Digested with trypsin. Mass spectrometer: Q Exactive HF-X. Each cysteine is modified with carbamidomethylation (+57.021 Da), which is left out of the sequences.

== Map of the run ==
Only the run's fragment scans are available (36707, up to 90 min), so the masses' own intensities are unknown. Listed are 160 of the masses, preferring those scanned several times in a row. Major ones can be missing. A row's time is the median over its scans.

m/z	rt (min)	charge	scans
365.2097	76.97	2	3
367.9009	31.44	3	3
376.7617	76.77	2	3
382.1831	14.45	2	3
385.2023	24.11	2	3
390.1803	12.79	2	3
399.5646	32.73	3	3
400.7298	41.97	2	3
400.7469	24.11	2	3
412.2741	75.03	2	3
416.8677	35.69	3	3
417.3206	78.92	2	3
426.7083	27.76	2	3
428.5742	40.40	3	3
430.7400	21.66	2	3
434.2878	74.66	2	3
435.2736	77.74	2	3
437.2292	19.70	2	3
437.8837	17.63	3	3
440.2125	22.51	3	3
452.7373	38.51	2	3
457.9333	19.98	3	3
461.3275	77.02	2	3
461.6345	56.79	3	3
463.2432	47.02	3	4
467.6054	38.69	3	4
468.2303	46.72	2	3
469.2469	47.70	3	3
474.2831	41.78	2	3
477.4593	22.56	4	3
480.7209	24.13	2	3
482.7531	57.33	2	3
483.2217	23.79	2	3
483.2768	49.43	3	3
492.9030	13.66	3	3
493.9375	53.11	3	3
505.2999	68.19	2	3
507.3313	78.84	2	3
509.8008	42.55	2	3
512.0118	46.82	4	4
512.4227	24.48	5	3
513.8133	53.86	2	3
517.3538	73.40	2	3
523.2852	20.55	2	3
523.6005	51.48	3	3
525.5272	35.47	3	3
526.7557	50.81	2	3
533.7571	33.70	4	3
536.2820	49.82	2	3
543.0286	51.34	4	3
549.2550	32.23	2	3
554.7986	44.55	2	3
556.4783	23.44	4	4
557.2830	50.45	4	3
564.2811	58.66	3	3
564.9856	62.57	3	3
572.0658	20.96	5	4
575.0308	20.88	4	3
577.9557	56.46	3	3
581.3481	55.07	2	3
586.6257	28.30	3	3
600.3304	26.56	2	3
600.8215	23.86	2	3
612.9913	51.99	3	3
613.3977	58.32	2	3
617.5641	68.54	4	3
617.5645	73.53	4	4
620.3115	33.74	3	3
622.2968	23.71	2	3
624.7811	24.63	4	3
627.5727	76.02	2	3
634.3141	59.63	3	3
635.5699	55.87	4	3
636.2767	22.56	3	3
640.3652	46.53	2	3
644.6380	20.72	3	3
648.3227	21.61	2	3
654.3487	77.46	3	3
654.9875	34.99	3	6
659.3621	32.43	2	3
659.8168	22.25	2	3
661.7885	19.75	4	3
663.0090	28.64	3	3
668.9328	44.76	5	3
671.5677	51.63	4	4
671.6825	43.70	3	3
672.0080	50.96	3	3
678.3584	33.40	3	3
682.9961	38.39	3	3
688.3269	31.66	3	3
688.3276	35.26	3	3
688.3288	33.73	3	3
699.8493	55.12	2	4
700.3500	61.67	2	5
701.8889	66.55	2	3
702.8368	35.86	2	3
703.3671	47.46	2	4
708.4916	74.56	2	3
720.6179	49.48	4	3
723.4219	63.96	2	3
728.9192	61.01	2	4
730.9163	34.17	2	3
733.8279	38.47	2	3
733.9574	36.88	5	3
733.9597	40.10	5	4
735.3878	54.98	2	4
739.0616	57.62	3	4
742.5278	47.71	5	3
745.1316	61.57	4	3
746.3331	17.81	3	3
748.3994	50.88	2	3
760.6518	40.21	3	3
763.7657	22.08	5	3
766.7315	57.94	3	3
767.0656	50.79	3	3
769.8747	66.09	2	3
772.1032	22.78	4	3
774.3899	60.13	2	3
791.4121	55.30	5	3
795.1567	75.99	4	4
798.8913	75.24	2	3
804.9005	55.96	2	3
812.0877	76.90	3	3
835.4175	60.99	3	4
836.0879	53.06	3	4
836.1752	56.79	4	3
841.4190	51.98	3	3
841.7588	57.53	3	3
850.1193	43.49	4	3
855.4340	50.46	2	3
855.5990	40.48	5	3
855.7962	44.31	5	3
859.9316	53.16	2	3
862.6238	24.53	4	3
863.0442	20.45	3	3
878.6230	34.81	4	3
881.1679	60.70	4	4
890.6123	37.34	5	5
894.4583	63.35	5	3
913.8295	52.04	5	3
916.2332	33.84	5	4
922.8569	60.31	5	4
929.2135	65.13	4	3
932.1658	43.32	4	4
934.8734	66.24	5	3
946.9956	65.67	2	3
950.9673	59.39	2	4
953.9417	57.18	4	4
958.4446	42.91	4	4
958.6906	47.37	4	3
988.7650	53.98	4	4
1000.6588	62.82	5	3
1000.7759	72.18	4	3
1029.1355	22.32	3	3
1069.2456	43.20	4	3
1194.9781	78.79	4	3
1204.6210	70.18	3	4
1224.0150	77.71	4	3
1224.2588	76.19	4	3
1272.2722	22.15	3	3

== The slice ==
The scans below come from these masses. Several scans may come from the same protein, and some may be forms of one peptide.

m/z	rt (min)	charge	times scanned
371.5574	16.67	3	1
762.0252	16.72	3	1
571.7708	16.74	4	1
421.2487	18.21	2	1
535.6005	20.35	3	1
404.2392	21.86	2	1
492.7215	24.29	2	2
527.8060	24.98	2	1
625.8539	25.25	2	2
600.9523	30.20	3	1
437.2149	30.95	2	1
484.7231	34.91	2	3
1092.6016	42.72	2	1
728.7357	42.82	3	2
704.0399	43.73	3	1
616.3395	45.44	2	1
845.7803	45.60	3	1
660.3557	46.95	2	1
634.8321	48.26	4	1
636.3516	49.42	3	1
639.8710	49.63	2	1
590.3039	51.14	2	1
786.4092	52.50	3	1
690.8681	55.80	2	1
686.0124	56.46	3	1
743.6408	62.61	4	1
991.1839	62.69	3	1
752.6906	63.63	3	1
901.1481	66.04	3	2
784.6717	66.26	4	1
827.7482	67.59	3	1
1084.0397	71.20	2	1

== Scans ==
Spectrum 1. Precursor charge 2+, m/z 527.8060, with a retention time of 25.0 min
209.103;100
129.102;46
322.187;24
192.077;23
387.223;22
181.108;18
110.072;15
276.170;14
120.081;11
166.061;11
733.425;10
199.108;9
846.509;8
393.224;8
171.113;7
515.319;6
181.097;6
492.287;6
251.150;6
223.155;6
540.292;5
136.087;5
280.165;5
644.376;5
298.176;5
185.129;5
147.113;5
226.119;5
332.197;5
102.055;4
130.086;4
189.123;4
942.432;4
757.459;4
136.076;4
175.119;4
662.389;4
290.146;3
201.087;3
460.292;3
Leading candidate: AHIAFKPTVA, 0.99
Marked peaks:
209.103;100 [b2]
129.102;46 [?]
322.187;24 [b3]
192.077;23 [?]
387.223;22 [y4]
181.108;18 [a2]
110.072;15 [immonium H]
276.170;14 [int. FK]
120.081;11 [immonium F]
166.061;11 [?]
733.425;10 [y7]
199.108;9 [int. PT]
846.509;8 [y8]
393.224;8 [b4]
171.113;7 [y2-H2O]
515.319;6 [y5]
181.097;6 [int. PT-H2O]
492.287;6 [y9²⁺]
251.150;6 [int. HI]
223.155;6 [int. HI-CO]
540.292;5 [b5]
136.087;5 [?]
280.165;5 [int. PTV-H2O]
644.376;5 [y6-H2O]
298.176;5 [int. PTV]
185.129;5 [int. IA]
147.113;5 [?]
226.119;5 [?]
332.197;5 [int. IAF]
102.055;4 [?]
130.086;4 [?]
189.123;4 [y2]
942.432;4 [?]
757.459;4 [?]
136.076;4 [?]
175.119;4 [?]
662.389;4 [y6]
290.146;3 [?]
201.087;3 [?]
460.292;3 [int. IAFK]

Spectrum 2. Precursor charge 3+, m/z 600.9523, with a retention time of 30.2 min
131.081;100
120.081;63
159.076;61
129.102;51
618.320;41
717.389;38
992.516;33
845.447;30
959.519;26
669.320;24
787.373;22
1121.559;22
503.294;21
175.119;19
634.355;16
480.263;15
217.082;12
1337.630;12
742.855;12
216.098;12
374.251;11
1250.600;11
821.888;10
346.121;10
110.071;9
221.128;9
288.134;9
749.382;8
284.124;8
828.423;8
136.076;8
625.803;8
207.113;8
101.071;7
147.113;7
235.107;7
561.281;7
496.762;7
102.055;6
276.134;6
Leading candidate: SAGTFSEEFQVDEAKR, 0.99
Marked peaks:
131.081;100 [a2]
120.081;63 [immonium F]
159.076;61 [b2]
129.102;51 [?]
618.320;41 [y5]
717.389;38 [y6]
992.516;33 [y8]
845.447;30 [y7]
959.519;26 [?]
669.320;24 [y11²⁺]
787.373;22 [?]
1121.559;22 [y9]
503.294;21 [y4]
175.119;19 [y1]
634.355;16 [?]
480.263;15 [?]
217.082;12 [int. SE]
1337.630;12 [y11]
742.855;12 [y12²⁺]
216.098;12 [b3]
374.251;11 [y3]
1250.600;11 [y10]
821.888;10 [y14²⁺]
346.121;10 [?]
110.071;9 [?]
221.128;9 [?]
288.134;9 [?]
749.382;8 [?]
284.124;8 [?]
828.423;8 [y7-NH3]
136.076;8 [?]
625.803;8 [y10²⁺]
207.113;8 [int. FS-CO]
101.071;7 [immonium Q]
147.113;7 [?]
235.107;7 [int. FS]
561.281;7 [y9²⁺]
496.762;7 [y8²⁺]
102.055;6 [immonium E]
276.134;6 [int. FQ]

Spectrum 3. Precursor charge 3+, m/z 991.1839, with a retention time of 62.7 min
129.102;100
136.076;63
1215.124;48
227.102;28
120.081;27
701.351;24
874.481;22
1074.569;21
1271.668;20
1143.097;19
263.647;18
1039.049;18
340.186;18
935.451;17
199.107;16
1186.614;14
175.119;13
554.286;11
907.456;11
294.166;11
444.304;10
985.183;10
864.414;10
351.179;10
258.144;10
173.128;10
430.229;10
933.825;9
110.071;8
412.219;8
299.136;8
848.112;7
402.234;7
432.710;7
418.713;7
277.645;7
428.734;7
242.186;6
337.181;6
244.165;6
Leading candidate: ATSGLLGSHASAITAYALSLTEAPEDLRR, 0.90
Marked peaks:
129.102;100 [?]
136.076;63 [immonium Y]
1215.124;48 [y23²⁺]
227.102;28 [int. PE]
120.081;27 [?]
701.351;24 [?]
874.481;22 [?]
1074.569;21 [y20²⁺]
1271.668;20 [y24²⁺]
1143.097;19 [y21²⁺]
263.647;18 [?]
1039.049;18 [y19²⁺]
340.186;18 [?]
935.451;17 [?]
199.107;16 [int. PE-CO]
1186.614;14 [y22²⁺]
175.119;13 [y1]
554.286;11 [?]
907.456;11 [?]
294.166;11 [?]
444.304;10 [y3]
985.183;10 [p-H2O³⁺]
864.414;10 [?]
351.179;10 [?]
258.144;10 [int. SGL]
173.128;10 [?]
430.229;10 [b5]
933.825;9 [y27³⁺]
110.071;8 [immonium H]
412.219;8 [b5-H2O]
299.136;8 [b4-H2O]
848.112;7 [?]
402.234;7 [a5]
432.710;7 [?]
418.713;7 [?]
277.645;7 [?]
428.734;7 [y7²⁺]
242.186;6 [?]
337.181;6 [?]
244.165;6 [?]

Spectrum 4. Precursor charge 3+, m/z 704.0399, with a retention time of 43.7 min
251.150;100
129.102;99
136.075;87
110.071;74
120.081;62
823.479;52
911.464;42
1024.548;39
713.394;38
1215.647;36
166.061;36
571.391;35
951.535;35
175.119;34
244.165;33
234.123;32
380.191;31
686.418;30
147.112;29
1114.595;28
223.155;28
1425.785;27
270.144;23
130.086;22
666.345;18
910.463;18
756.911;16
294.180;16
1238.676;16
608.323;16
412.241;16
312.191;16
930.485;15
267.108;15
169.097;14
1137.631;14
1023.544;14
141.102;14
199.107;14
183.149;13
Leading candidate: LHEAFSPITYQHDLALVR, 0.99
Marked peaks:
251.150;100 [b2]
129.102;99 [?]
136.075;87 [immonium Y]
110.071;74 [immonium H]
120.081;62 [immonium F]
823.479;52 [y7]
911.464;42 [?]
1024.548;39 [?]
713.394;38 [y12²⁺]
1215.647;36 [y10]
166.061;36 [?]
571.391;35 [y5]
951.535;35 [y8]
175.119;34 [y1]
244.165;33 [?]
234.123;32 [?]
380.191;31 [b3]
686.418;30 [y6]
147.112;29 [?]
1114.595;28 [y9]
223.155;28 [a2]
1425.785;27 [y12]
270.144;23 [?]
130.086;22 [?]
666.345;18 [y17³⁺]
910.463;18 [?]
756.911;16 [y13²⁺]
294.180;16 [int. PIT-H2O]
1238.676;16 [?]
608.323;16 [y10²⁺]
412.241;16 [y7²⁺]
312.191;16 [int. PIT]
930.485;15 [y16²⁺]
267.108;15 [int. HE]
169.097;14 [?]
1137.631;14 [?]
1023.544;14 [?]
141.102;14 [?]
199.107;14 [?]
183.149;13 [?]

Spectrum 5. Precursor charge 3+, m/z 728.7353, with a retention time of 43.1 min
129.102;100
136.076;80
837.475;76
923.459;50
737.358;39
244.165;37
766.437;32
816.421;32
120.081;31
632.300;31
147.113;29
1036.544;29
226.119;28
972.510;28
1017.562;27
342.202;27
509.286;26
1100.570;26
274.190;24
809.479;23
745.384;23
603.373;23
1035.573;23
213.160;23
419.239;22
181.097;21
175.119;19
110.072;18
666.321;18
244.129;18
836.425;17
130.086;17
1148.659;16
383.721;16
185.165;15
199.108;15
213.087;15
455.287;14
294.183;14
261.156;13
Leading candidate: RHPVLYAPTILSVANQYNK, 0.99
Marked peaks:
129.102;100 [y1-H2O]
136.076;80 [immonium Y]
837.475;76 [b7]
923.459;50 [y8]
737.358;39 [y6]
244.165;37 [?]
766.437;32 [b6]
816.421;32 [?]
120.081;31 [?]
632.300;31 [?]
147.113;29 [y1]
1036.544;29 [y9]
226.119;28 [?]
972.510;28 [?]
1017.562;27 [b9-H2O]
342.202;27 [?]
509.286;26 [b9-H2O²⁺]
1100.570;26 [?]
274.190;24 [?]
809.479;23 [a7]
745.384;23 [?]
603.373;23 [b5]
1035.573;23 [b9]
213.160;23 [int. VL]
419.239;22 [b7²⁺]
181.097;21 [int. PT-H2O]
175.119;19 [?]
110.072;18 [immonium H]
666.321;18 [y5]
244.129;18 [y2-NH3]
836.425;17 [y7]
130.086;17 [y1-NH3]
1148.659;16 [b10]
383.721;16 [b6²⁺]
185.165;15 [int. VL-CO]
199.108;15 [int. PT]
213.087;15 [?]
455.287;14 [?]
294.183;14 [?]
261.156;13 [y2]

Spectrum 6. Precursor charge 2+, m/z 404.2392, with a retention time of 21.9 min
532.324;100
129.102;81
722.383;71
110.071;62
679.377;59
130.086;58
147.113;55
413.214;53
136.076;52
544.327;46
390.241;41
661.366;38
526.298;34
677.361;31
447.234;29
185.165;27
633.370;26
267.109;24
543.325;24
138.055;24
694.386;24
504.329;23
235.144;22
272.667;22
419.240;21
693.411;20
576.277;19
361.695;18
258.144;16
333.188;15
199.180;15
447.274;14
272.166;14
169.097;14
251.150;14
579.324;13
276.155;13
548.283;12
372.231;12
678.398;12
Leading candidate: KFGSALGK, 0.30; alternatively PALLEHK, 0.10; alternatively something unlisted, 0.60
From: Splicing factor ESS-2 homolog (ESS2, Q96DF8), if the peptide is right
Marked peaks (best match):
532.324;100 [?]
129.102;81 [y1-H2O]
722.383;71 [?]
110.071;62 [?]
679.377;59 [y7]
130.086;58 [y1-NH3]
147.113;55 [y1]
413.214;53 [?]
136.076;52 [?]
544.327;46 [?]
390.241;41 [?]
661.366;38 [b7]
526.298;34 [?]
677.361;31 [?]
447.234;29 [?]
185.165;27 [?]
633.370;26 [a7]
267.109;24 [?]
543.325;24 [?]
138.055;24 [?]
694.386;24 [?]
504.329;23 [?]
235.144;22 [?]
272.667;22 [?]
419.240;21 [?]
693.411;20 [?]
576.277;19 [?]
361.695;18 [?]
258.144;16 [y6-NH3²⁺]
333.188;15 [b3]
199.180;15 [?]
447.274;14 [?]
272.166;14 [?]
169.097;14 [?]
251.150;14 [?]
579.324;13 [?]
276.155;13 [?]
548.283;12 [?]
372.231;12 [?]
678.398;12 [?]

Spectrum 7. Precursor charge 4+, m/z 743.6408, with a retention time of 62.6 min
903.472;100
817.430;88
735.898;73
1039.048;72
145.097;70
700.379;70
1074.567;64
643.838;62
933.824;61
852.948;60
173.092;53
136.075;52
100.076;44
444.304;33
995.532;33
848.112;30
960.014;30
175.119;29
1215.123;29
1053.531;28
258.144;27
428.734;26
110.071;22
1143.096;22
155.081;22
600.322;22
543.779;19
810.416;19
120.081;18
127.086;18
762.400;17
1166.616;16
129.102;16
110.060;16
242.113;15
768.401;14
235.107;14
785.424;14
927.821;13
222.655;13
Same neutral mass as scan 3, in a different charge state and at about the same time. Shared peaks include that scan's y1, y3, y7²⁺, y19²⁺, y20²⁺, y21²⁺, y23²⁺ and y27³⁺.
Leading candidate: ATSGLLGSHASAITAYALSLTEAPEDLRR, 0.99
Marked peaks:
903.472;100 [y16²⁺]
817.430;88 [y14²⁺]
735.898;73 [y13²⁺]
1039.048;72 [y19²⁺]
145.097;70 [a2]
700.379;70 [y12²⁺]
1074.567;64 [y20²⁺]
643.838;62 [y11²⁺]
933.824;61 [y27³⁺]
852.948;60 [y15²⁺]
173.092;53 [b2]
136.075;52 [immonium Y]
100.076;44 [?]
444.304;33 [y3]
995.532;33 [y18²⁺]
848.112;30 [y24³⁺]
960.014;30 [y17²⁺]
175.119;29 [y1]
1215.123;29 [y23²⁺]
1053.531;28 [b12]
258.144;27 [int. SGL]
428.734;26 [y7²⁺]
110.071;22 [immonium H]
1143.096;22 [y21²⁺]
155.081;22 [b2-H2O]
600.322;22 [y10²⁺]
543.779;19 [y9²⁺]
810.416;19 [y23³⁺]
120.081;18 [?]
127.086;18 [?]
762.400;17 [y21³⁺]
1166.616;16 [b13]
129.102;16 [?]
110.060;16 [?]
242.113;15 [b3-H2O]
768.401;14 [y6-NH3]
235.107;14 [int. AY]
785.424;14 [y6]
927.821;13 [?]
222.655;13 [y3²⁺]

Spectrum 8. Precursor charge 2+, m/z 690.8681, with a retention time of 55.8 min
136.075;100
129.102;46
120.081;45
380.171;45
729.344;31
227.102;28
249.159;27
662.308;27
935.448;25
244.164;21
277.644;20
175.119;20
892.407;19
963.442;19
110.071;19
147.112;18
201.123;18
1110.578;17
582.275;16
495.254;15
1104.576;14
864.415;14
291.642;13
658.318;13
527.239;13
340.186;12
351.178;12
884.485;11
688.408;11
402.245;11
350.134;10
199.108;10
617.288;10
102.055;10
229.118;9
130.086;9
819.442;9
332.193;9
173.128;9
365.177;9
Leading candidate: LYGEVMSPLFPK, 0.80; alternatively something unlisted, 0.20
Marked peaks:
136.075;100 [immonium Y]
129.102;46 [y1-H2O]
120.081;45 [immonium F]
380.171;45 [?]
729.344;31 [?]
227.102;28 [?]
249.159;27 [a2]
662.308;27 [?]
935.448;25 [?]
244.164;21 [y2]
277.644;20 [?]
175.119;20 [?]
892.407;19 [?]
963.442;19 [?]
110.071;19 [?]
147.112;18 [y1]
201.123;18 [?]
1110.578;17 [?]
582.275;16 [?]
495.254;15 [?]
1104.576;14 [y10]
864.415;14 [?]
291.642;13 [?]
658.318;13 [?]
527.239;13 [?]
340.186;12 [?]
351.178;12 [?]
884.485;11 [?]
688.408;11 [y6]
402.245;11 [?]
350.134;10 [int. YGE]
199.108;10 [?]
617.288;10 [?]
102.055;10 [immonium E]
229.118;9 [?]
130.086;9 [y1-NH3]
819.442;9 [y7]
332.193;9 [?]
173.128;9 [?]
365.177;9 [?]

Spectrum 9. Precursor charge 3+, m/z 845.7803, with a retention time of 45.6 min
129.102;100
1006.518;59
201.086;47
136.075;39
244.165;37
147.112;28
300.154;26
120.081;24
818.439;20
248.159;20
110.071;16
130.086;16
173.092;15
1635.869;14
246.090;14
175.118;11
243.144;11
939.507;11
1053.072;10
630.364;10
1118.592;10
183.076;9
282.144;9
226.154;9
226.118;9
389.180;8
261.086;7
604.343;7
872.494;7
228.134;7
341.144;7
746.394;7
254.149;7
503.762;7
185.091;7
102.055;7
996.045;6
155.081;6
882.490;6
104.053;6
Leading candidate: EAVMNINKPGSLFKPTNGFLETK, 0.90
Marked peaks:
129.102;100 [y1-H2O]
1006.518;59 [y9]
201.086;47 [b2]
136.075;39 [?]
244.165;37 [?]
147.112;28 [y1]
300.154;26 [b3]
120.081;24 [immonium F]
818.439;20 [y15²⁺]
248.159;20 [y2]
110.071;16 [?]
130.086;16 [y1-NH3]
173.092;15 [a2]
1635.869;14 [y15]
246.090;14 [int. MN]
175.118;11 [?]
243.144;11 [int. NK]
939.507;11 [y17²⁺]
1053.072;10 [y19²⁺]
630.364;10 [?]
1118.592;10 [y20²⁺]
183.076;9 [b2-H2O]
282.144;9 [b3-H2O]
226.154;9 [int. KP]
226.118;9 [?]
389.180;8 [?]
261.086;7 [?]
604.343;7 [?]
872.494;7 [?]
228.134;7 [int. NI]
341.144;7 [?]
746.394;7 [?]
254.149;7 [?]
503.762;7 [y9²⁺]
185.091;7 [?]
102.055;7 [a1]
996.045;6 [y18²⁺]
155.081;6 [int. PG]
882.490;6 [y16²⁺]
104.053;6 [immonium M]

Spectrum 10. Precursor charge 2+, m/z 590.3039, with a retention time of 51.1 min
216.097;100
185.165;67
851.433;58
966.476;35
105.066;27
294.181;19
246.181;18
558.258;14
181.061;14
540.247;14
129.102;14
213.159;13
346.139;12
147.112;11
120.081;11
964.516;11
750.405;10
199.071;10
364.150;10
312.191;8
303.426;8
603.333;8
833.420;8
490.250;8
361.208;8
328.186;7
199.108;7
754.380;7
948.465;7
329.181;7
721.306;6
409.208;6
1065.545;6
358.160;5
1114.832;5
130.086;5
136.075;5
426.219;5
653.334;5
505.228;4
Leading candidate: SQLPTIMDFK, 0.90
Marked peaks:
216.097;100 [b2]
185.165;67 [?]
851.433;58 [y7]
966.476;35 [?]
105.066;27 [?]
294.181;19 [y2]
246.181;18 [?]
558.258;14 [int. PTIMD]
181.061;14 [?]
540.247;14 [y4]
129.102;14 [y1-H2O]
213.159;13 [?]
346.139;12 [?]
147.112;11 [y1]
120.081;11 [immonium F]
964.516;11 [y8]
750.405;10 [?]
199.071;10 [b2-NH3]
364.150;10 [?]
312.191;8 [int. LPT]
303.426;8 [?]
603.333;8 [?]
833.420;8 [y7-H2O]
490.250;8 [?]
361.208;8 [?]
328.186;7 [?]
199.108;7 [int. PT]
754.380;7 [y6]
948.465;7 [?]
329.181;7 [b3]
721.306;6 [?]
409.208;6 [y3]
1065.545;6 [?]
358.160;5 [?]
1114.832;5 [?]
130.086;5 [y1-NH3]
136.075;5 [?]
426.219;5 [y7²⁺]
653.334;5 [y5]
505.228;4 [?]
Further peaks fit a co-eluting peptide: LVDTFLEDVK, 2+, precursor 589.82. Ions: b2 213.159, y2 246.181, b3 328.186, y3 361.208, y4 490.250, y5 603.333, y6 750.405, y8 966.476, y9 1065.545

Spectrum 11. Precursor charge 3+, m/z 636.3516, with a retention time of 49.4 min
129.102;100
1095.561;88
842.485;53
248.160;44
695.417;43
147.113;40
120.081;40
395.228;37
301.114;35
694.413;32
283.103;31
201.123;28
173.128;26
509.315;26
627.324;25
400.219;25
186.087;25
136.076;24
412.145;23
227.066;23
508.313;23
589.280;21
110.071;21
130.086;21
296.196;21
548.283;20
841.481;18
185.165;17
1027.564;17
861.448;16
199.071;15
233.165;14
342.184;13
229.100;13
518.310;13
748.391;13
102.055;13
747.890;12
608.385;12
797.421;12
Leading candidate: LSLVGDKVPHDLDMVLR, 0.90
Marked peaks:
129.102;100 [?]
1095.561;88 [y9]
842.485;53 [?]
248.160;44 [?]
695.417;43 [?]
147.113;40 [?]
120.081;40 [?]
395.228;37 [?]
301.114;35 [?]
694.413;32 [?]
283.103;31 [?]
201.123;28 [b2]
173.128;26 [a2]
509.315;26 [?]
627.324;25 [?]
400.219;25 [int. VGDK]
186.087;25 [?]
136.076;24 [?]
412.145;23 [?]
227.066;23 [?]
508.313;23 [?]
589.280;21 [?]
110.071;21 [immonium H]
130.086;21 [?]
296.196;21 [b3-H2O]
548.283;20 [y9²⁺]
841.481;18 [?]
185.165;17 [?]
1027.564;17 [?]
861.448;16 [y7]
199.071;15 [?]
233.165;14 [?]
342.184;13 [?]
229.100;13 [?]
518.310;13 [y4]
748.391;13 [y13²⁺+i]
102.055;13 [?]
747.890;12 [y13²⁺]
608.385;12 [?]
797.421;12 [y14²⁺]
Further peaks fit a co-eluting peptide: QDGQFSVLFTK, 2+, precursor 635.33. Ions: y1 147.113, y2 248.160, b3 301.114, y3 395.228, y4 508.313, y6 694.413, y7 841.481

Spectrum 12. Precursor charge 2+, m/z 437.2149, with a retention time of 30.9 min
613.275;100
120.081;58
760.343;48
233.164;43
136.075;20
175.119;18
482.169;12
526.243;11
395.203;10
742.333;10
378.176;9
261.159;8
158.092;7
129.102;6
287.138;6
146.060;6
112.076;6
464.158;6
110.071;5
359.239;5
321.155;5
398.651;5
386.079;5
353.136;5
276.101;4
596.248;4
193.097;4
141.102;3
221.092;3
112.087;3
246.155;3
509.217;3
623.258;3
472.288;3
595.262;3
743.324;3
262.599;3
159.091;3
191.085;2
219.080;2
Leading candidate: IFSMGYR, 0.90
Marked peaks:
613.275;100 [y5]
120.081;58 [immonium F]
760.343;48 [y6]
233.164;43 [a2]
136.075;20 [immonium Y]
175.119;18 [y1]
482.169;12 [?]
526.243;11 [y4]
395.203;10 [y3]
742.333;10 [y6-H2O]
378.176;9 [y3-NH3]
261.159;8 [b2]
158.092;7 [y1-NH3]
129.102;6 [?]
287.138;6 [?]
146.060;6 [?]
112.076;6 [?]
464.158;6 [?]
110.071;5 [?]
359.239;5 [?]
321.155;5 [y2-NH3]
398.651;5 [?]
386.079;5 [?]
353.136;5 [?]
276.101;4 [int. SMG]
596.248;4 [y5-NH3]
193.097;4 [int. GY-CO]
141.102;3 [?]
221.092;3 [int. GY]
112.087;3 [immonium R-NH3]
246.155;3 [?]
509.217;3 [y4-NH3]
623.258;3 [?]
472.288;3 [?]
595.262;3 [y5-H2O]
743.324;3 [y6-NH3]
262.599;3 [?]
159.091;3 [?]
191.085;2 [int. SM-CO]
219.080;2 [int. SM]

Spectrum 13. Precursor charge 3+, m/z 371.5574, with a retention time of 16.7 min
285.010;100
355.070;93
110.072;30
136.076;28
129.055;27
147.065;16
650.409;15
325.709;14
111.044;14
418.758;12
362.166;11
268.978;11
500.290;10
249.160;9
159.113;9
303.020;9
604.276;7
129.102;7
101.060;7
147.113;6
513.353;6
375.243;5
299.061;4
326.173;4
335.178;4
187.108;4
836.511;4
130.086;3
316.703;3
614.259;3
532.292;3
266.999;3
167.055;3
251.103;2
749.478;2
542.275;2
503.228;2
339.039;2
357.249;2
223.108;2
Leading candidate: LYSVHRPIK, 0.99
Marked peaks:
285.010;100 [?]
355.070;93 [?]
110.072;30 [immonium H]
136.076;28 [immonium Y]
129.055;27 [?]
147.065;16 [?]
650.409;15 [y5]
325.709;14 [y5²⁺]
111.044;14 [?]
418.758;12 [y7²⁺]
362.166;11 [?]
268.978;11 [?]
500.290;10 [y8²⁺]
249.160;9 [a2]
159.113;9 [?]
303.020;9 [?]
604.276;7 [?]
129.102;7 [y1-H2O]
101.060;7 [?]
147.113;6 [y1]
513.353;6 [y4]
375.243;5 [y6²⁺]
299.061;4 [?]
326.173;4 [?]
335.178;4 [?]
187.108;4 [?]
836.511;4 [y7]
130.086;3 [y1-NH3]
316.703;3 [?]
614.259;3 [?]
532.292;3 [?]
266.999;3 [?]
167.055;3 [?]
251.103;2 [?]
749.478;2 [y6]
542.275;2 [?]
503.228;2 [?]
339.039;2 [?]
357.249;2 [y3]
223.108;2 [?]

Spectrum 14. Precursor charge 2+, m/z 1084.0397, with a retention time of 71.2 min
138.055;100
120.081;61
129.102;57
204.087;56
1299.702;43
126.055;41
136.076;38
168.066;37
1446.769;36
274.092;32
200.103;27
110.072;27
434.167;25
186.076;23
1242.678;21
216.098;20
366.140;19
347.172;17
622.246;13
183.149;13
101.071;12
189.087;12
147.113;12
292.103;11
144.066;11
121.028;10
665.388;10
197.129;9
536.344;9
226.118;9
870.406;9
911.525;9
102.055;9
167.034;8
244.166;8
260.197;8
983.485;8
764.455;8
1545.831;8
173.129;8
Leading candidate: TSSQW(+31.99)VFGPAYFVEYLIK, 0.85; alternatively something unlisted, 0.15
Marked peaks:
138.055;100 [?]
120.081;61 [immonium F]
129.102;57 [y1-H2O]
204.087;56 [?]
1299.702;43 [y11]
126.055;41 [?]
136.076;38 [immonium Y]
168.066;37 [?]
1446.769;36 [y12]
274.092;32 [?]
200.103;27 [?]
110.072;27 [?]
434.167;25 [int. SQW(+31.99)]
186.076;23 [?]
1242.678;21 [y10]
216.098;20 [?]
366.140;19 [?]
347.172;17 [?]
622.246;13 [b5]
183.149;13 [?]
101.071;12 [immonium Q]
189.087;12 [b2]
147.113;12 [y1]
292.103;11 [?]
144.066;11 [?]
121.028;10 [?]
665.388;10 [y5]
197.129;9 [?]
536.344;9 [y4]
226.118;9 [int. GPA]
870.406;9 [?]
911.525;9 [y7]
102.055;9 [immonium E]
167.034;8 [?]
244.166;8 [?]
260.197;8 [y2]
983.485;8 [?]
764.455;8 [y6]
1545.831;8 [y13]
173.129;8 [?]

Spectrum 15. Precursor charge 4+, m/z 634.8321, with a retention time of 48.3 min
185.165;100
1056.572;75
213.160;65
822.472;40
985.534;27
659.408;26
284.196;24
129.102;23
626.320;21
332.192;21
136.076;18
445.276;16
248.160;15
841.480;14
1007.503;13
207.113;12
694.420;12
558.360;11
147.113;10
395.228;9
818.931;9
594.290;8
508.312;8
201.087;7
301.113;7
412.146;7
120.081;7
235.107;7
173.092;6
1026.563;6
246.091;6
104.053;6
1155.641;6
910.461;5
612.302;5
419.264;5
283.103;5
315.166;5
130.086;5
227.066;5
Compared with scan 9, this peptide measures about 0.98 Da heavier. Recurring here: that scan's b2, y1 and y2. Shifted by that mass, divided by the ion's charge: scan 9's y9 to 1007.503, y15²⁺ to 818.931.
Leading candidate: EAVMNINKPGSLFKPTN(+0.98)GFLETK, 0.80; alternatively something unlisted, 0.20
Marked peaks:
185.165;100 [?]
1056.572;75 [?]
213.160;65 [?]
822.472;40 [?]
985.534;27 [?]
659.408;26 [?]
284.196;24 [?]
129.102;23 [y1-H2O]
626.320;21 [?]
332.192;21 [?]
136.076;18 [?]
445.276;16 [?]
248.160;15 [y2]
841.480;14 [?]
1007.503;13 [y9]
207.113;12 [?]
694.420;12 [?]
558.360;11 [?]
147.113;10 [y1]
395.228;9 [?]
818.931;9 [y15²⁺]
594.290;8 [?]
508.312;8 [?]
201.087;7 [b2]
301.113;7 [?]
412.146;7 [?]
120.081;7 [immonium F]
235.107;7 [?]
173.092;6 [a2]
1026.563;6 [?]
246.091;6 [?]
104.053;6 [immonium M]
1155.641;6 [?]
910.461;5 [?]
612.302;5 [?]
419.264;5 [?]
283.103;5 [?]
315.166;5 [?]
130.086;5 [y1-NH3]
227.066;5 [?]

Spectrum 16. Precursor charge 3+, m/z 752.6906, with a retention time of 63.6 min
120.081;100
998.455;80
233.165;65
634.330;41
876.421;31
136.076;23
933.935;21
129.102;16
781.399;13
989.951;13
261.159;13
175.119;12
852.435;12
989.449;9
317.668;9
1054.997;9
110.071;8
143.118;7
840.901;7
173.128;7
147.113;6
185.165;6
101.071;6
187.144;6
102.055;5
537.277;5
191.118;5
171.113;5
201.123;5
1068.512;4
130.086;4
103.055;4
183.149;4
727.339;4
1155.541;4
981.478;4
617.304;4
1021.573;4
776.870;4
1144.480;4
Leading candidate: unidentified

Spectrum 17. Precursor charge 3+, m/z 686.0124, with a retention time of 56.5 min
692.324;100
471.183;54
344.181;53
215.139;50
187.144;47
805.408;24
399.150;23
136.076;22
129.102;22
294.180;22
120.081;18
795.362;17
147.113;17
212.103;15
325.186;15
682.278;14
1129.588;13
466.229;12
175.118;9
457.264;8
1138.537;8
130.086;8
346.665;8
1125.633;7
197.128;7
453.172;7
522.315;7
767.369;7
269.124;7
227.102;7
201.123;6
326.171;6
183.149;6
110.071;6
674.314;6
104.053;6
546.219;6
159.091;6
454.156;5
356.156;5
Leading candidate: TLEIPGNSDPNIIPEGDFK, 0.99
Marked peaks:
692.324;100 [y6]
471.183;54 [int. PGNSD]
344.181;53 [b3]
215.139;50 [b2]
187.144;47 [a2]
805.408;24 [y7]
399.150;23 [int. PEGD]
136.076;22 [?]
129.102;22 [y1-H2O]
294.180;22 [y2]
120.081;18 [immonium F]
795.362;17 [?]
147.113;17 [y1]
212.103;15 [int. PN]
325.186;15 [int. PNI]
682.278;14 [?]
1129.588;13 [y10]
466.229;12 [y4]
175.118;9 [?]
457.264;8 [b4]
1138.537;8 [b11]
130.086;8 [y1-NH3]
346.665;8 [y6²⁺]
1125.633;7 [?]
197.128;7 [b2-H2O]
453.172;7 [?]
522.315;7 [?]
767.369;7 [?]
269.124;7 [int. PGN]
227.102;7 [int. PE]
201.123;6 [?]
326.171;6 [b3-H2O]
183.149;6 [?]
110.071;6 [?]
674.314;6 [y6-H2O]
104.053;6 [?]
546.219;6 [int. PEGDF]
159.091;6 [?]
454.156;5 [?]
356.156;5 [int. PGNS]

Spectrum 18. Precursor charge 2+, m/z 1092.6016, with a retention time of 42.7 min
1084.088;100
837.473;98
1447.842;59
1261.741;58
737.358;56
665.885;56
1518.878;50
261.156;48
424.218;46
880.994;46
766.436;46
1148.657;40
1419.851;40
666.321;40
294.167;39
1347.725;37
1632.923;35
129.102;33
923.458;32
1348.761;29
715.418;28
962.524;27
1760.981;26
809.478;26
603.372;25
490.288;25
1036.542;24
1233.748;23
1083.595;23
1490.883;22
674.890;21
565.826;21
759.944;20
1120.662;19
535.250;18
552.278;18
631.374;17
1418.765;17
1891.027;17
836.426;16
The same neutral mass as scan 5, at another charge and at about the same time. Recurring here: scan 5's b7, b10, y2, y5, y6, y7, y8 and y9.
Leading candidate: RHPVLYAPTILSVANQYNK, 0.99
Marked peaks:
1084.088;100 [p-NH3²⁺]
837.473;98 [b7]
1447.842;59 [b13]
1261.741;58 [b11]
737.358;56 [y6]
665.885;56 [b12-H2O²⁺]
1518.878;50 [b14]
261.156;48 [y2]
424.218;46 [y3]
880.994;46 [b16²⁺]
766.436;46 [b6]
1148.657;40 [b10]
1419.851;40 [a13]
666.321;40 [y5]
294.167;39 [b2]
1347.725;37 [y12]
1632.923;35 [b15]
129.102;33 [y1-H2O]
923.458;32 [y8]
1348.761;29 [?]
715.418;28 [b13-H2O²⁺]
962.524;27 [b17²⁺]
1760.981;26 [b16]
809.478;26 [a7]
603.372;25 [b5]
490.288;25 [b4]
1036.542;24 [y9]
1233.748;23 [a11]
1083.595;23 [p-H2O²⁺]
1490.883;22 [a14]
674.890;21 [b12²⁺]
565.826;21 [b10-H2O²⁺]
759.944;20 [b14²⁺]
1120.662;19 [a10]
535.250;18 [y4-NH3]
552.278;18 [y4]
631.374;17 [b11²⁺]
1418.765;17 [y13]
1891.027;17 [y17]
836.426;16 [y7]

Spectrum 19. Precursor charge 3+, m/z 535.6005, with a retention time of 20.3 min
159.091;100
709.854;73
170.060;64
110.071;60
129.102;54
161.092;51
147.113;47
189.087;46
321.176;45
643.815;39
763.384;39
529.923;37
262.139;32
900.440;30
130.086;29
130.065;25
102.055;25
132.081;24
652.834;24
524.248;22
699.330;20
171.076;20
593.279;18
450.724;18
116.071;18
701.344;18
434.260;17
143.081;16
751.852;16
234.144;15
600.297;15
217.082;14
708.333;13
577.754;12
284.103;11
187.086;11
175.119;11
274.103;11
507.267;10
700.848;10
Leading candidate: WNYRPESTHLSSK, 0.99
Marked peaks:
159.091;100 [immonium W]
709.854;73 [y12²⁺]
170.060;64 [?]
110.071;60 [immonium H]
129.102;54 [y1-H2O]
161.092;51 [y3²⁺]
147.113;47 [y1]
189.087;46 [int. ST]
321.176;45 [y3]
643.815;39 [?]
763.384;39 [?]
529.923;37 [p-NH3³⁺]
262.139;32 [?]
900.440;30 [?]
130.086;29 [y1-NH3]
130.065;25 [?]
102.055;25 [immonium E]
132.081;24 [?]
652.834;24 [y11²⁺]
524.248;22 [?]
699.330;20 [b5-H2O]
171.076;20 [int. ST-H2O]
593.279;18 [?]
450.724;18 [?]
116.071;18 [?]
701.344;18 [y12-NH3²⁺]
434.260;17 [y4]
143.081;16 [?]
751.852;16 [?]
234.144;15 [y2]
600.297;15 [?]
217.082;14 [int. ES]
708.333;13 [?]
577.754;12 [b9-NH3²⁺]
284.103;11 [b2-NH3]
187.086;11 [?]
175.119;11 [?]
274.103;11 [?]
507.267;10 [?]
700.848;10 [y12-H2O²⁺]

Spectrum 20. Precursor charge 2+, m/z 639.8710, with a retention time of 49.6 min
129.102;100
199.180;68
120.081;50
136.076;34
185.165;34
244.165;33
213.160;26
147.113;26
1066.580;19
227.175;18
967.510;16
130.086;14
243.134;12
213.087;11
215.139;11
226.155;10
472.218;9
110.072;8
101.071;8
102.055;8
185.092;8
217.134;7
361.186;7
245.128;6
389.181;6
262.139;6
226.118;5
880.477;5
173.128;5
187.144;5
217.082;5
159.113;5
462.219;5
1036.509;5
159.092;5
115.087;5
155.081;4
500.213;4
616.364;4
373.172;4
Leading candidate: IVVSTYLENLK, 0.99
Marked peaks:
129.102;100 [y1-H2O]
199.180;68 [?]
120.081;50 [?]
136.076;34 [immonium Y]
185.165;34 [a2]
244.165;33 [?]
213.160;26 [b2]
147.113;26 [y1]
1066.580;19 [y9]
227.175;18 [?]
967.510;16 [y8]
130.086;14 [y1-NH3]
243.134;12 [?]
213.087;11 [?]
215.139;11 [?]
226.155;10 [?]
472.218;9 [?]
110.072;8 [?]
101.071;8 [?]
102.055;8 [immonium E]
185.092;8 [?]
217.134;7 [?]
361.186;7 [?]
245.128;6 [?]
389.181;6 [?]
262.139;6 [?]
226.118;5 [?]
880.477;5 [y7]
173.128;5 [?]
187.144;5 [?]
217.082;5 [?]
159.113;5 [?]
462.219;5 [?]
1036.509;5 [?]
159.092;5 [?]
115.087;5 [?]
155.081;4 [?]
500.213;4 [?]
616.364;4 [y5]
373.172;4 [?]

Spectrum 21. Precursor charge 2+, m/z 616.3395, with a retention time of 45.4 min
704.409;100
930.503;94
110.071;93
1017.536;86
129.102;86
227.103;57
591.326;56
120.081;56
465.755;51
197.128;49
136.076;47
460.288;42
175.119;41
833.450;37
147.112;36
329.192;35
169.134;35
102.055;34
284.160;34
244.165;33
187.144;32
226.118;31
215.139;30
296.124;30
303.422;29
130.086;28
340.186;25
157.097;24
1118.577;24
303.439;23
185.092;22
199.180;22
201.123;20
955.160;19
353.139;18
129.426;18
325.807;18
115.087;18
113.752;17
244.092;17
Leading candidate: LTSPELMALTR, 0.99
Marked peaks:
704.409;100 [y6]
930.503;94 [y8]
110.071;93 [?]
1017.536;86 [y9]
129.102;86 [?]
227.103;57 [int. PE]
591.326;56 [y5]
120.081;56 [?]
465.755;51 [y8²⁺]
197.128;49 [b2-H2O]
136.076;47 [?]
460.288;42 [y4]
175.119;41 [y1]
833.450;37 [y7]
147.112;36 [?]
329.192;35 [?]
169.134;35 [?]
102.055;34 [immonium E]
284.160;34 [b3-H2O]
244.165;33 [?]
187.144;32 [a2]
226.118;31 [?]
215.139;30 [b2]
296.124;30 [?]
303.422;29 [?]
130.086;28 [?]
340.186;25 [int. PEL]
157.097;24 [int. SP-CO]
1118.577;24 [y10]
303.439;23 [?]
185.092;22 [int. SP]
199.180;22 [?]
201.123;20 [?]
955.160;19 [?]
353.139;18 [?]
129.426;18 [?]
325.807;18 [?]
115.087;18 [?]
113.752;17 [?]
244.092;17 [?]

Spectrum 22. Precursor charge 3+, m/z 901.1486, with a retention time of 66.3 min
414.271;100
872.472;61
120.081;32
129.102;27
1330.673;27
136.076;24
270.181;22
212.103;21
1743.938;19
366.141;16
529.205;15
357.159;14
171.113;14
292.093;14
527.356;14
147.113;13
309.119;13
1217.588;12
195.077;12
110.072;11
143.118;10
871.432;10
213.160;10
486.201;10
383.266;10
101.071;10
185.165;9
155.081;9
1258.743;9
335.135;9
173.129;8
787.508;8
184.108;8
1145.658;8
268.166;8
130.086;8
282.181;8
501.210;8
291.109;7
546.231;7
Leading candidate: NPNGYLVSIPMQELDDKFIIPGLK, 0.90
Marked peaks:
414.271;100 [y4]
872.472;61 [y15²⁺]
120.081;32 [immonium F]
129.102;27 [y1-H2O]
1330.673;27 [?]
136.076;24 [immonium Y]
270.181;22 [?]
212.103;21 [b2]
1743.938;19 [y15]
366.141;16 [b4-NH3]
529.205;15 [b5-NH3]
357.159;14 [int. PMQ]
171.113;14 [int. GL]
292.093;14 [?]
527.356;14 [y5]
147.113;13 [y1]
309.119;13 [b3-NH3]
1217.588;12 [?]
195.077;12 [b2-NH3]
110.072;11 [?]
143.118;10 [int. GL-CO]
871.432;10 [?]
213.160;10 [int. LV]
486.201;10 [int. PMQE]
383.266;10 [?]
101.071;10 [immonium Q]
185.165;9 [int. LV-CO]
155.081;9 [int. PG]
1258.743;9 [y11]
335.135;9 [int. NGY]
173.129;8 [?]
787.508;8 [y7]
184.108;8 [a2]
1145.658;8 [y10]
268.166;8 [int. IPG]
130.086;8 [y1-NH3]
282.181;8 [?]
501.210;8 [?]
291.109;7 [?]
546.231;7 [b5]

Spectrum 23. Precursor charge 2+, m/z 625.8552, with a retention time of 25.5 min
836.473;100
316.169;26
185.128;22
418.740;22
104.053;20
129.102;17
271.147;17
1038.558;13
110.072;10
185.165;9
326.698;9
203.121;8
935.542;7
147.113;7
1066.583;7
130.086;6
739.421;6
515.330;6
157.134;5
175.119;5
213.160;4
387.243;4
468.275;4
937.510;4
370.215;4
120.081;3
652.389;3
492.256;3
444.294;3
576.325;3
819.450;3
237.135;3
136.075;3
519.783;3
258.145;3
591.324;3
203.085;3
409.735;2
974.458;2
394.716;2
Leading candidate: LAMVPSHAVVAR, 0.99
Marked peaks:
836.473;100 [y8]
316.169;26 [b3]
185.128;22 [b2]
418.740;22 [y8²⁺]
104.053;20 [immonium M]
129.102;17 [?]
271.147;17 [?]
1038.558;13 [?]
110.072;10 [immonium H]
185.165;9 [?]
326.698;9 [y6²⁺]
203.121;8 [?]
935.542;7 [y9]
147.113;7 [?]
1066.583;7 [y10]
130.086;6 [?]
739.421;6 [y7]
515.330;6 [y5]
157.134;5 [a2]
175.119;5 [y1]
213.160;4 [?]
387.243;4 [?]
468.275;4 [y9²⁺]
937.510;4 [?]
370.215;4 [y7²⁺]
120.081;3 [?]
652.389;3 [y6]
492.256;3 [int. PSHAV]
444.294;3 [y4]
576.325;3 [?]
819.450;3 [y8-NH3]
237.135;3 [?]
136.075;3 [?]
519.783;3 [?]
258.145;3 [?]
591.324;3 [int. PSHAVV]
203.085;3 [int. AM]
409.735;2 [y8-H2O²⁺]
974.458;2 [?]
394.716;2 [?]

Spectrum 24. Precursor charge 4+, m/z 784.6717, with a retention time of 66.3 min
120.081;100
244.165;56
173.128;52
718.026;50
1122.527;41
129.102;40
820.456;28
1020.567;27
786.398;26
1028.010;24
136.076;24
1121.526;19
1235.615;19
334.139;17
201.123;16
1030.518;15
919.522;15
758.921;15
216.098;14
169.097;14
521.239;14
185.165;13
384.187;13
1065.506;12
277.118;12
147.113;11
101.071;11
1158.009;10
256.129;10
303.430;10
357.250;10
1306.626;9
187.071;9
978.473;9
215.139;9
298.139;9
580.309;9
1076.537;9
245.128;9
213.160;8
Leading candidate: SKPEASSVPFFEITVPASQLTVSQFTLPK, 0.90
Marked peaks:
120.081;100 [immonium F]
244.165;56 [y2]
173.128;52 [?]
718.026;50 [?]
1122.527;41 [?]
129.102;40 [y1-H2O]
820.456;28 [y7]
1020.567;27 [y9]
786.398;26 [b8]
1028.010;24 [?]
136.076;24 [?]
1121.526;19 [?]
1235.615;19 [?]
334.139;17 [?]
201.123;16 [?]
1030.518;15 [b10]
919.522;15 [y8]
758.921;15 [y14²⁺]
216.098;14 [?]
169.097;14 [?]
521.239;14 [int. PFFE]
185.165;13 [?]
384.187;13 [int. PASQ]
1065.506;12 [?]
277.118;12 [?]
147.113;11 [y1]
101.071;11 [immonium Q]
1158.009;10 [?]
256.129;10 [int. PAS]
303.430;10 [?]
357.250;10 [y3]
1306.626;9 [b12]
187.071;9 [?]
978.473;9 [?]
215.139;9 [?]
298.139;9 [int. PEA]
580.309;9 [?]
1076.537;9 [?]
245.128;9 [?]
213.160;8 [?]

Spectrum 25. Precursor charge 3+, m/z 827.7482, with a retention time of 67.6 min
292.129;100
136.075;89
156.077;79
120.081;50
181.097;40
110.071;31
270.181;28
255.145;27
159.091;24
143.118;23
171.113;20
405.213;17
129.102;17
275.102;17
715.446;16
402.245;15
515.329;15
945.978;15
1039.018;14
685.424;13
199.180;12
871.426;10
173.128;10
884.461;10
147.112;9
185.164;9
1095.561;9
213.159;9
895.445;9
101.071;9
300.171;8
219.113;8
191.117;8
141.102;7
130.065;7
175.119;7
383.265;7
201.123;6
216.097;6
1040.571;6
Leading candidate: YQIWTSFTDWLRPGFQTVVH, 0.90
Marked peaks:
292.129;100 [b2]
136.075;89 [immonium Y]
156.077;79 [y1]
120.081;50 [immonium F]
181.097;40 [?]
110.071;31 [immonium H]
270.181;28 [?]
255.145;27 [y2]
159.091;24 [immonium W]
143.118;23 [?]
171.113;20 [?]
405.213;17 [b3]
129.102;17 [?]
275.102;17 [b2-NH3]
715.446;16 [?]
402.245;15 [?]
515.329;15 [?]
945.978;15 [y16²⁺]
1039.018;14 [y17²⁺]
685.424;13 [?]
199.180;12 [?]
871.426;10 [?]
173.128;10 [int. TV-CO]
884.461;10 [y8]
147.112;9 [?]
185.164;9 [?]
1095.561;9 [y18²⁺]
213.159;9 [?]
895.445;9 [?]
101.071;9 [immonium Q]
300.171;8 [int. IW]
219.113;8 [?]
191.117;8 [?]
141.102;7 [?]
130.065;7 [?]
175.119;7 [?]
383.265;7 [?]
201.123;6 [int. TV]
216.097;6 [?]
1040.571;6 [y9]

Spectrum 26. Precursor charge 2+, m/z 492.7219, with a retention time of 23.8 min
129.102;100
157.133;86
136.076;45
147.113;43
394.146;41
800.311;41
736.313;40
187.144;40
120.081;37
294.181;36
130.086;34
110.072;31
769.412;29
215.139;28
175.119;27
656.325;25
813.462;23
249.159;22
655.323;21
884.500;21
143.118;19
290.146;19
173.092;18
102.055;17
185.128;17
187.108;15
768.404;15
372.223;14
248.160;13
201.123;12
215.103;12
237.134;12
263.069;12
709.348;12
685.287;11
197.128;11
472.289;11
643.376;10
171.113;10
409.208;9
Leading candidate: ALDM(+15.99)EDFK, 0.99
Marked peaks:
129.102;100 [y1-H2O]
157.133;86 [a2]
136.076;45 [?]
147.113;43 [y1]
394.146;41 [?]
800.311;41 [y6]
736.313;40 [y6-CH4SO]
187.144;40 [?]
120.081;37 [immonium F]
294.181;36 [y2]
130.086;34 [y1-NH3]
110.072;31 [?]
769.412;29 [?]
215.139;28 [?]
175.119;27 [?]
656.325;25 [?]
813.462;23 [?]
249.159;22 [?]
655.323;21 [?]
884.500;21 [?]
143.118;19 [?]
290.146;19 [?]
173.092;18 [?]
102.055;17 [immonium E]
185.128;17 [b2]
187.108;15 [?]
768.404;15 [?]
372.223;14 [?]
248.160;13 [?]
201.123;12 [?]
215.103;12 [?]
237.134;12 [?]
263.069;12 [?]
709.348;12 [?]
685.287;11 [y5]
197.128;11 [?]
472.289;11 [?]
643.376;10 [?]
171.113;10 [?]
409.208;9 [y3]

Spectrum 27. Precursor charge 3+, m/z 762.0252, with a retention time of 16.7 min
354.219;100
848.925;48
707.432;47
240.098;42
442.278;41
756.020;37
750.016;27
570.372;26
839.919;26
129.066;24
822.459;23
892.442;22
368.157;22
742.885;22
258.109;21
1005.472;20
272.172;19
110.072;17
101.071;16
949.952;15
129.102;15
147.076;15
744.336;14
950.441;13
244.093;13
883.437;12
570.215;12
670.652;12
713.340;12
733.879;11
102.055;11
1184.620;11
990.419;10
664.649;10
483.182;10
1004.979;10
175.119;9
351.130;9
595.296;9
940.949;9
Leading candidate: EQQDSPDGKDSFQDHKGLPR, 0.99
Marked peaks:
354.219;100 [y6²⁺]
848.925;48 [y15²⁺]
707.432;47 [y6]
240.098;42 [b2-H2O]
442.278;41 [y4]
756.020;37 [p-H2O³⁺]
750.016;27 [?]
570.372;26 [y5]
839.919;26 [y15-H2O²⁺]
129.066;24 [?]
822.459;23 [y7]
892.442;22 [y16²⁺]
368.157;22 [b3-H2O]
742.885;22 [y13²⁺]
258.109;21 [b2]
1005.472;20 [y18-NH3²⁺]
272.172;19 [y2]
110.072;17 [immonium H]
101.071;16 [immonium Q]
949.952;15 [y17²⁺]
129.102;15 [?]
147.076;15 [?]
744.336;14 [?]
950.441;13 [?]
244.093;13 [int. QD]
883.437;12 [y16-H2O²⁺]
570.215;12 [b5-H2O]
670.652;12 [?]
713.340;12 [?]
733.879;11 [y13-H2O²⁺]
102.055;11 [a1]
1184.620;11 [y10]
990.419;10 [?]
664.649;10 [?]
483.182;10 [b4-H2O]
1004.979;10 [y18-H2O²⁺]
175.119;9 [y1]
351.130;9 [?]
595.296;9 [?]
940.949;9 [y17-H2O²⁺]

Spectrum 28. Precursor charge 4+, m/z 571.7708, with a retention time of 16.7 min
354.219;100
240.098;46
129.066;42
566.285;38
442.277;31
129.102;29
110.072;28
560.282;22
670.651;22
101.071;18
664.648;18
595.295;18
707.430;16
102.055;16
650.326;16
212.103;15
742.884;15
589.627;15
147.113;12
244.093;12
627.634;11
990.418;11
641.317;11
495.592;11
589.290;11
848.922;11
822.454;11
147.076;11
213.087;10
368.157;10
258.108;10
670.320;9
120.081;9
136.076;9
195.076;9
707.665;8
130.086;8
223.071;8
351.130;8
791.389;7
Same neutral mass as scan 27, at another charge and at about the same time. Shared peaks include scan 27's b2, y4, y6, y6²⁺, y7, y13²⁺ and y15²⁺.
Leading candidate: EQQDSPDGKDSFQDHKGLPR, 0.90
Marked peaks:
354.219;100 [y6²⁺]
240.098;46 [b2-H2O]
129.066;42 [?]
566.285;38 [y15³⁺]
442.277;31 [y4]
129.102;29 [?]
110.072;28 [immonium H]
560.282;22 [?]
670.651;22 [?]
101.071;18 [immonium Q]
664.648;18 [?]
595.295;18 [y16³⁺]
707.430;16 [y6]
102.055;16 [a1]
650.326;16 [y11²⁺]
212.103;15 [?]
742.884;15 [y13²⁺]
589.627;15 [?]
147.113;12 [?]
244.093;12 [int. QD]
627.634;11 [?]
990.418;11 [?]
641.317;11 [y11-H2O²⁺]
495.592;11 [y13³⁺]
589.290;11 [?]
848.922;11 [y15²⁺]
822.454;11 [y7]
147.076;11 [?]
213.087;10 [int. PD]
368.157;10 [b3-H2O]
258.108;10 [b2]
670.320;9 [?]
120.081;9 [immonium F]
136.076;9 [?]
195.076;9 [?]
707.665;8 [?]
130.086;8 [?]
223.071;8 [?]
351.130;8 [?]
791.389;7 [y14-H2O²⁺]

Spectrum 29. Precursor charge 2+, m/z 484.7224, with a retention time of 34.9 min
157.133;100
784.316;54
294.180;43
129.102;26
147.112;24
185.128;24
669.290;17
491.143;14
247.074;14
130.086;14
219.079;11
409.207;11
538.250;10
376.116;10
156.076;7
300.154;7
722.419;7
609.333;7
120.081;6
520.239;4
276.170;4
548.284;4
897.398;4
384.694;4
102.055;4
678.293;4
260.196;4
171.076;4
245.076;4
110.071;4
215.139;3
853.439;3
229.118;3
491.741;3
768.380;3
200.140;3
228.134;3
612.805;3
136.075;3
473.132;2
Relative to scan 26, this peptide measures about 16.00 Da lighter. Recurring here: scan 26's b2, y1, y2 and y3. Shifted by that mass: that scan's y5 to 669.290, y6 to 784.316.
Leading candidate: ALDMEDFK, 0.99
Marked peaks:
157.133;100 [a2]
784.316;54 [y6]
294.180;43 [y2]
129.102;26 [y1-H2O]
147.112;24 [y1]
185.128;24 [b2]
669.290;17 [y5]
491.143;14 [int. DMED]
247.074;14 [int. DM]
130.086;14 [y1-NH3]
219.079;11 [int. DM-CO]
409.207;11 [y3]
538.250;10 [y4]
376.116;10 [int. DME]
156.076;7 [?]
300.154;7 [b3]
722.419;7 [?]
609.333;7 [?]
120.081;6 [immonium F]
520.239;4 [y4-H2O]
276.170;4 [y2-H2O]
548.284;4 [?]
897.398;4 [y7]
384.694;4 [?]
102.055;4 [immonium E]
678.293;4 [?]
260.196;4 [?]
171.076;4 [?]
245.076;4 [int. ED]
110.071;4 [?]
215.139;3 [?]
853.439;3 [?]
229.118;3 [int. LD]
491.741;3 [?]
768.380;3 [?]
200.140;3 [?]
228.134;3 [?]
612.805;3 [?]
136.075;3 [?]
473.132;2 [?]

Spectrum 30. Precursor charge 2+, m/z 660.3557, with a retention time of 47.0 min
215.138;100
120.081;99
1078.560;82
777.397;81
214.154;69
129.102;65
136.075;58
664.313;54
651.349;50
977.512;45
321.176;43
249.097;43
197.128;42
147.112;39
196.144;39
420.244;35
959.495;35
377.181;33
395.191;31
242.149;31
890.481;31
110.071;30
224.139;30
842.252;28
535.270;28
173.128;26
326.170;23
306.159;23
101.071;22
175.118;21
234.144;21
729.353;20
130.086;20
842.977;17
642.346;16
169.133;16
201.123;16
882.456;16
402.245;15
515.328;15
Leading candidate: QLTSLLEDVSSK, 0.99
Marked peaks:
215.138;100 [int. LT]
120.081;99 [?]
1078.560;82 [y10]
777.397;81 [y7]
214.154;69 [a2]
129.102;65 [y1-H2O]
136.075;58 [?]
664.313;54 [y6]
651.349;50 [p-H2O²⁺]
977.512;45 [y9]
321.176;43 [y3]
249.097;43 [?]
197.128;42 [int. LT-H2O]
147.112;39 [y1]
196.144;39 [?]
420.244;35 [y4]
959.495;35 [y9-H2O]
377.181;33 [?]
395.191;31 [?]
242.149;31 [b2]
890.481;31 [y8]
110.071;30 [?]
224.139;30 [b2-H2O]
842.252;28 [?]
535.270;28 [y5]
173.128;26 [int. SL-CO]
326.170;23 [b3-NH3]
306.159;23 [?]
101.071;22 [a1]
175.118;21 [?]
234.144;21 [y2]
729.353;20 [?]
130.086;20 [y1-NH3]
842.977;17 [?]
642.346;16 [?]
169.133;16 [?]
201.123;16 [int. SL]
882.456;16 [b8-H2O]
402.245;15 [?]
515.328;15 [?]

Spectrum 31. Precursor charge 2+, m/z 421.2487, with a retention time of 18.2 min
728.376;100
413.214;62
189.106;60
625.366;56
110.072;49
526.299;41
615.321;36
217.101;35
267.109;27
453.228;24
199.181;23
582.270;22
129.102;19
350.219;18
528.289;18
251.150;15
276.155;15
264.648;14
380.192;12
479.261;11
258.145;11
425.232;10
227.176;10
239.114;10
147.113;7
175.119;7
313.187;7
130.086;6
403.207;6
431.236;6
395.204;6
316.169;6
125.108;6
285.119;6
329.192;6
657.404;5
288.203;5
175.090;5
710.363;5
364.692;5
Leading candidate: LLSPAQGR, 0.90
Marked peaks:
728.376;100 [?]
413.214;62 [?]
189.106;60 [?]
625.366;56 [?]
110.072;49 [?]
526.299;41 [?]
615.321;36 [y6]
217.101;35 [?]
267.109;27 [?]
453.228;24 [?]
199.181;23 [a2]
582.270;22 [?]
129.102;19 [?]
350.219;18 [?]
528.289;18 [y5]
251.150;15 [?]
276.155;15 [?]
264.648;14 [y5²⁺]
380.192;12 [?]
479.261;11 [?]
258.145;11 [?]
425.232;10 [?]
227.176;10 [b2]
239.114;10 [?]
147.113;7 [?]
175.119;7 [y1]
313.187;7 [?]
130.086;6 [?]
403.207;6 [?]
431.236;6 [y4]
395.204;6 [?]
316.169;6 [?]
125.108;6 [?]
285.119;6 [?]
329.192;6 [?]
657.404;5 [?]
288.203;5 [?]
175.090;5 [?]
710.363;5 [?]
364.692;5 [?]

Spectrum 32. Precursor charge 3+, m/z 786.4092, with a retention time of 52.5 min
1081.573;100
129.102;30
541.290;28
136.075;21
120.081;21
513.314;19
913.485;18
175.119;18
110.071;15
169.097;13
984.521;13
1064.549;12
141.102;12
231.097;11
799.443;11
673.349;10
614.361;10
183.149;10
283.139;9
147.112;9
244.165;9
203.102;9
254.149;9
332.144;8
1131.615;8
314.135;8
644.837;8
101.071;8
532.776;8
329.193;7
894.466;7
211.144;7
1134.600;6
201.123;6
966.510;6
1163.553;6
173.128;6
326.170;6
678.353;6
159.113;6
Leading candidate: TETITGFQVDAIPANGQTPIQR, 0.90
Marked peaks:
1081.573;100 [y10]
129.102;30 [?]
541.290;28 [y10²⁺]
136.075;21 [?]
120.081;21 [immonium F]
513.314;19 [y4]
913.485;18 [y8]
175.119;18 [y1]
110.071;15 [?]
169.097;13 [int. PA]
984.521;13 [y9]
1064.549;12 [y10-NH3]
141.102;12 [int. PA-CO]
231.097;11 [b2]
799.443;11 [y7]
673.349;10 [?]
614.361;10 [y5]
183.149;10 [int. IP-CO]
283.139;9 [int. PAN]
147.112;9 [?]
244.165;9 [?]
203.102;9 [a2]
254.149;9 [?]
332.144;8 [b3]
1131.615;8 [?]
314.135;8 [b3-H2O]
644.837;8 [?]
101.071;8 [immonium Q]
532.776;8 [y10-NH3²⁺]
329.193;7 [?]
894.466;7 [?]
211.144;7 [int. IP]
1134.600;6 [?]
201.123;6 [?]
966.510;6 [y9-H2O]
1163.553;6 [b11]
173.128;6 [?]
326.170;6 [?]
678.353;6 [?]
159.113;6 [?]

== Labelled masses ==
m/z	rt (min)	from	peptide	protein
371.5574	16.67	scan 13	LYSVHRPIK	-
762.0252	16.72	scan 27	EQQDSPDGKDSFQDHKGLPR	-
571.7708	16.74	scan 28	EQQDSPDGKDSFQDHKGLPR	-
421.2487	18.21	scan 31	LLSPAQGR	-
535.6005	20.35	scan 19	WNYRPESTHLSSK	-
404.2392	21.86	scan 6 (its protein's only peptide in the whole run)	KFGSALGK (only a guess)	ESS2, if the peptide is right (rests on one peptide)
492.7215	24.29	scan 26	ALDM(+15.99)EDFK	-
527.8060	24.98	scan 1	AHIAFKPTVA	-
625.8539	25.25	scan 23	LAMVPSHAVVAR	-
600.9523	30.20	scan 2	SAGTFSEEFQVDEAKR	-
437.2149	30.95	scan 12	IFSMGYR	-
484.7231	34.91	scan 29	ALDMEDFK	-
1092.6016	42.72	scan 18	RHPVLYAPTILSVANQYNK	-
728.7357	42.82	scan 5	RHPVLYAPTILSVANQYNK	-
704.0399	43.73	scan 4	LHEAFSPITYQHDLALVR	-
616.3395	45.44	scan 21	LTSPELMALTR	-
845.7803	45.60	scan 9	EAVMNINKPGSLFKPTNGFLETK	-
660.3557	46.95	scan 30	QLTSLLEDVSSK	-
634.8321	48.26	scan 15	EAVMNINKPGSLFKPTN(+0.98)GFLETK (uncertain)	-
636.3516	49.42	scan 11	LSLVGDKVPHDLDMVLR	-
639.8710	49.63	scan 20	IVVSTYLENLK	-
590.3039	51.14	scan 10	SQLPTIMDFK	-
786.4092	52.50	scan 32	TETITGFQVDAIPANGQTPIQR	-
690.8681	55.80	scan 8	LYGEVMSPLFPK (uncertain)	-
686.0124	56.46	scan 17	TLEIPGNSDPNIIPEGDFK	-
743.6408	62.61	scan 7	ATSGLLGSHASAITAYALSLTEAPEDLRR	-
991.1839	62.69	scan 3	ATSGLLGSHASAITAYALSLTEAPEDLRR	-
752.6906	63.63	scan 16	unknown	-
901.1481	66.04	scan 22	NPNGYLVSIPMQELDDKFIIPGLK	-
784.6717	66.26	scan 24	SKPEASSVPFFEITVPASQLTVSQFTLPK	-
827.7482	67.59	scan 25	YQIWTSFTDWLRPGFQTVVH	-
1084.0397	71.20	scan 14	TSSQW(+31.99)VFGPAYFVEYLIK	-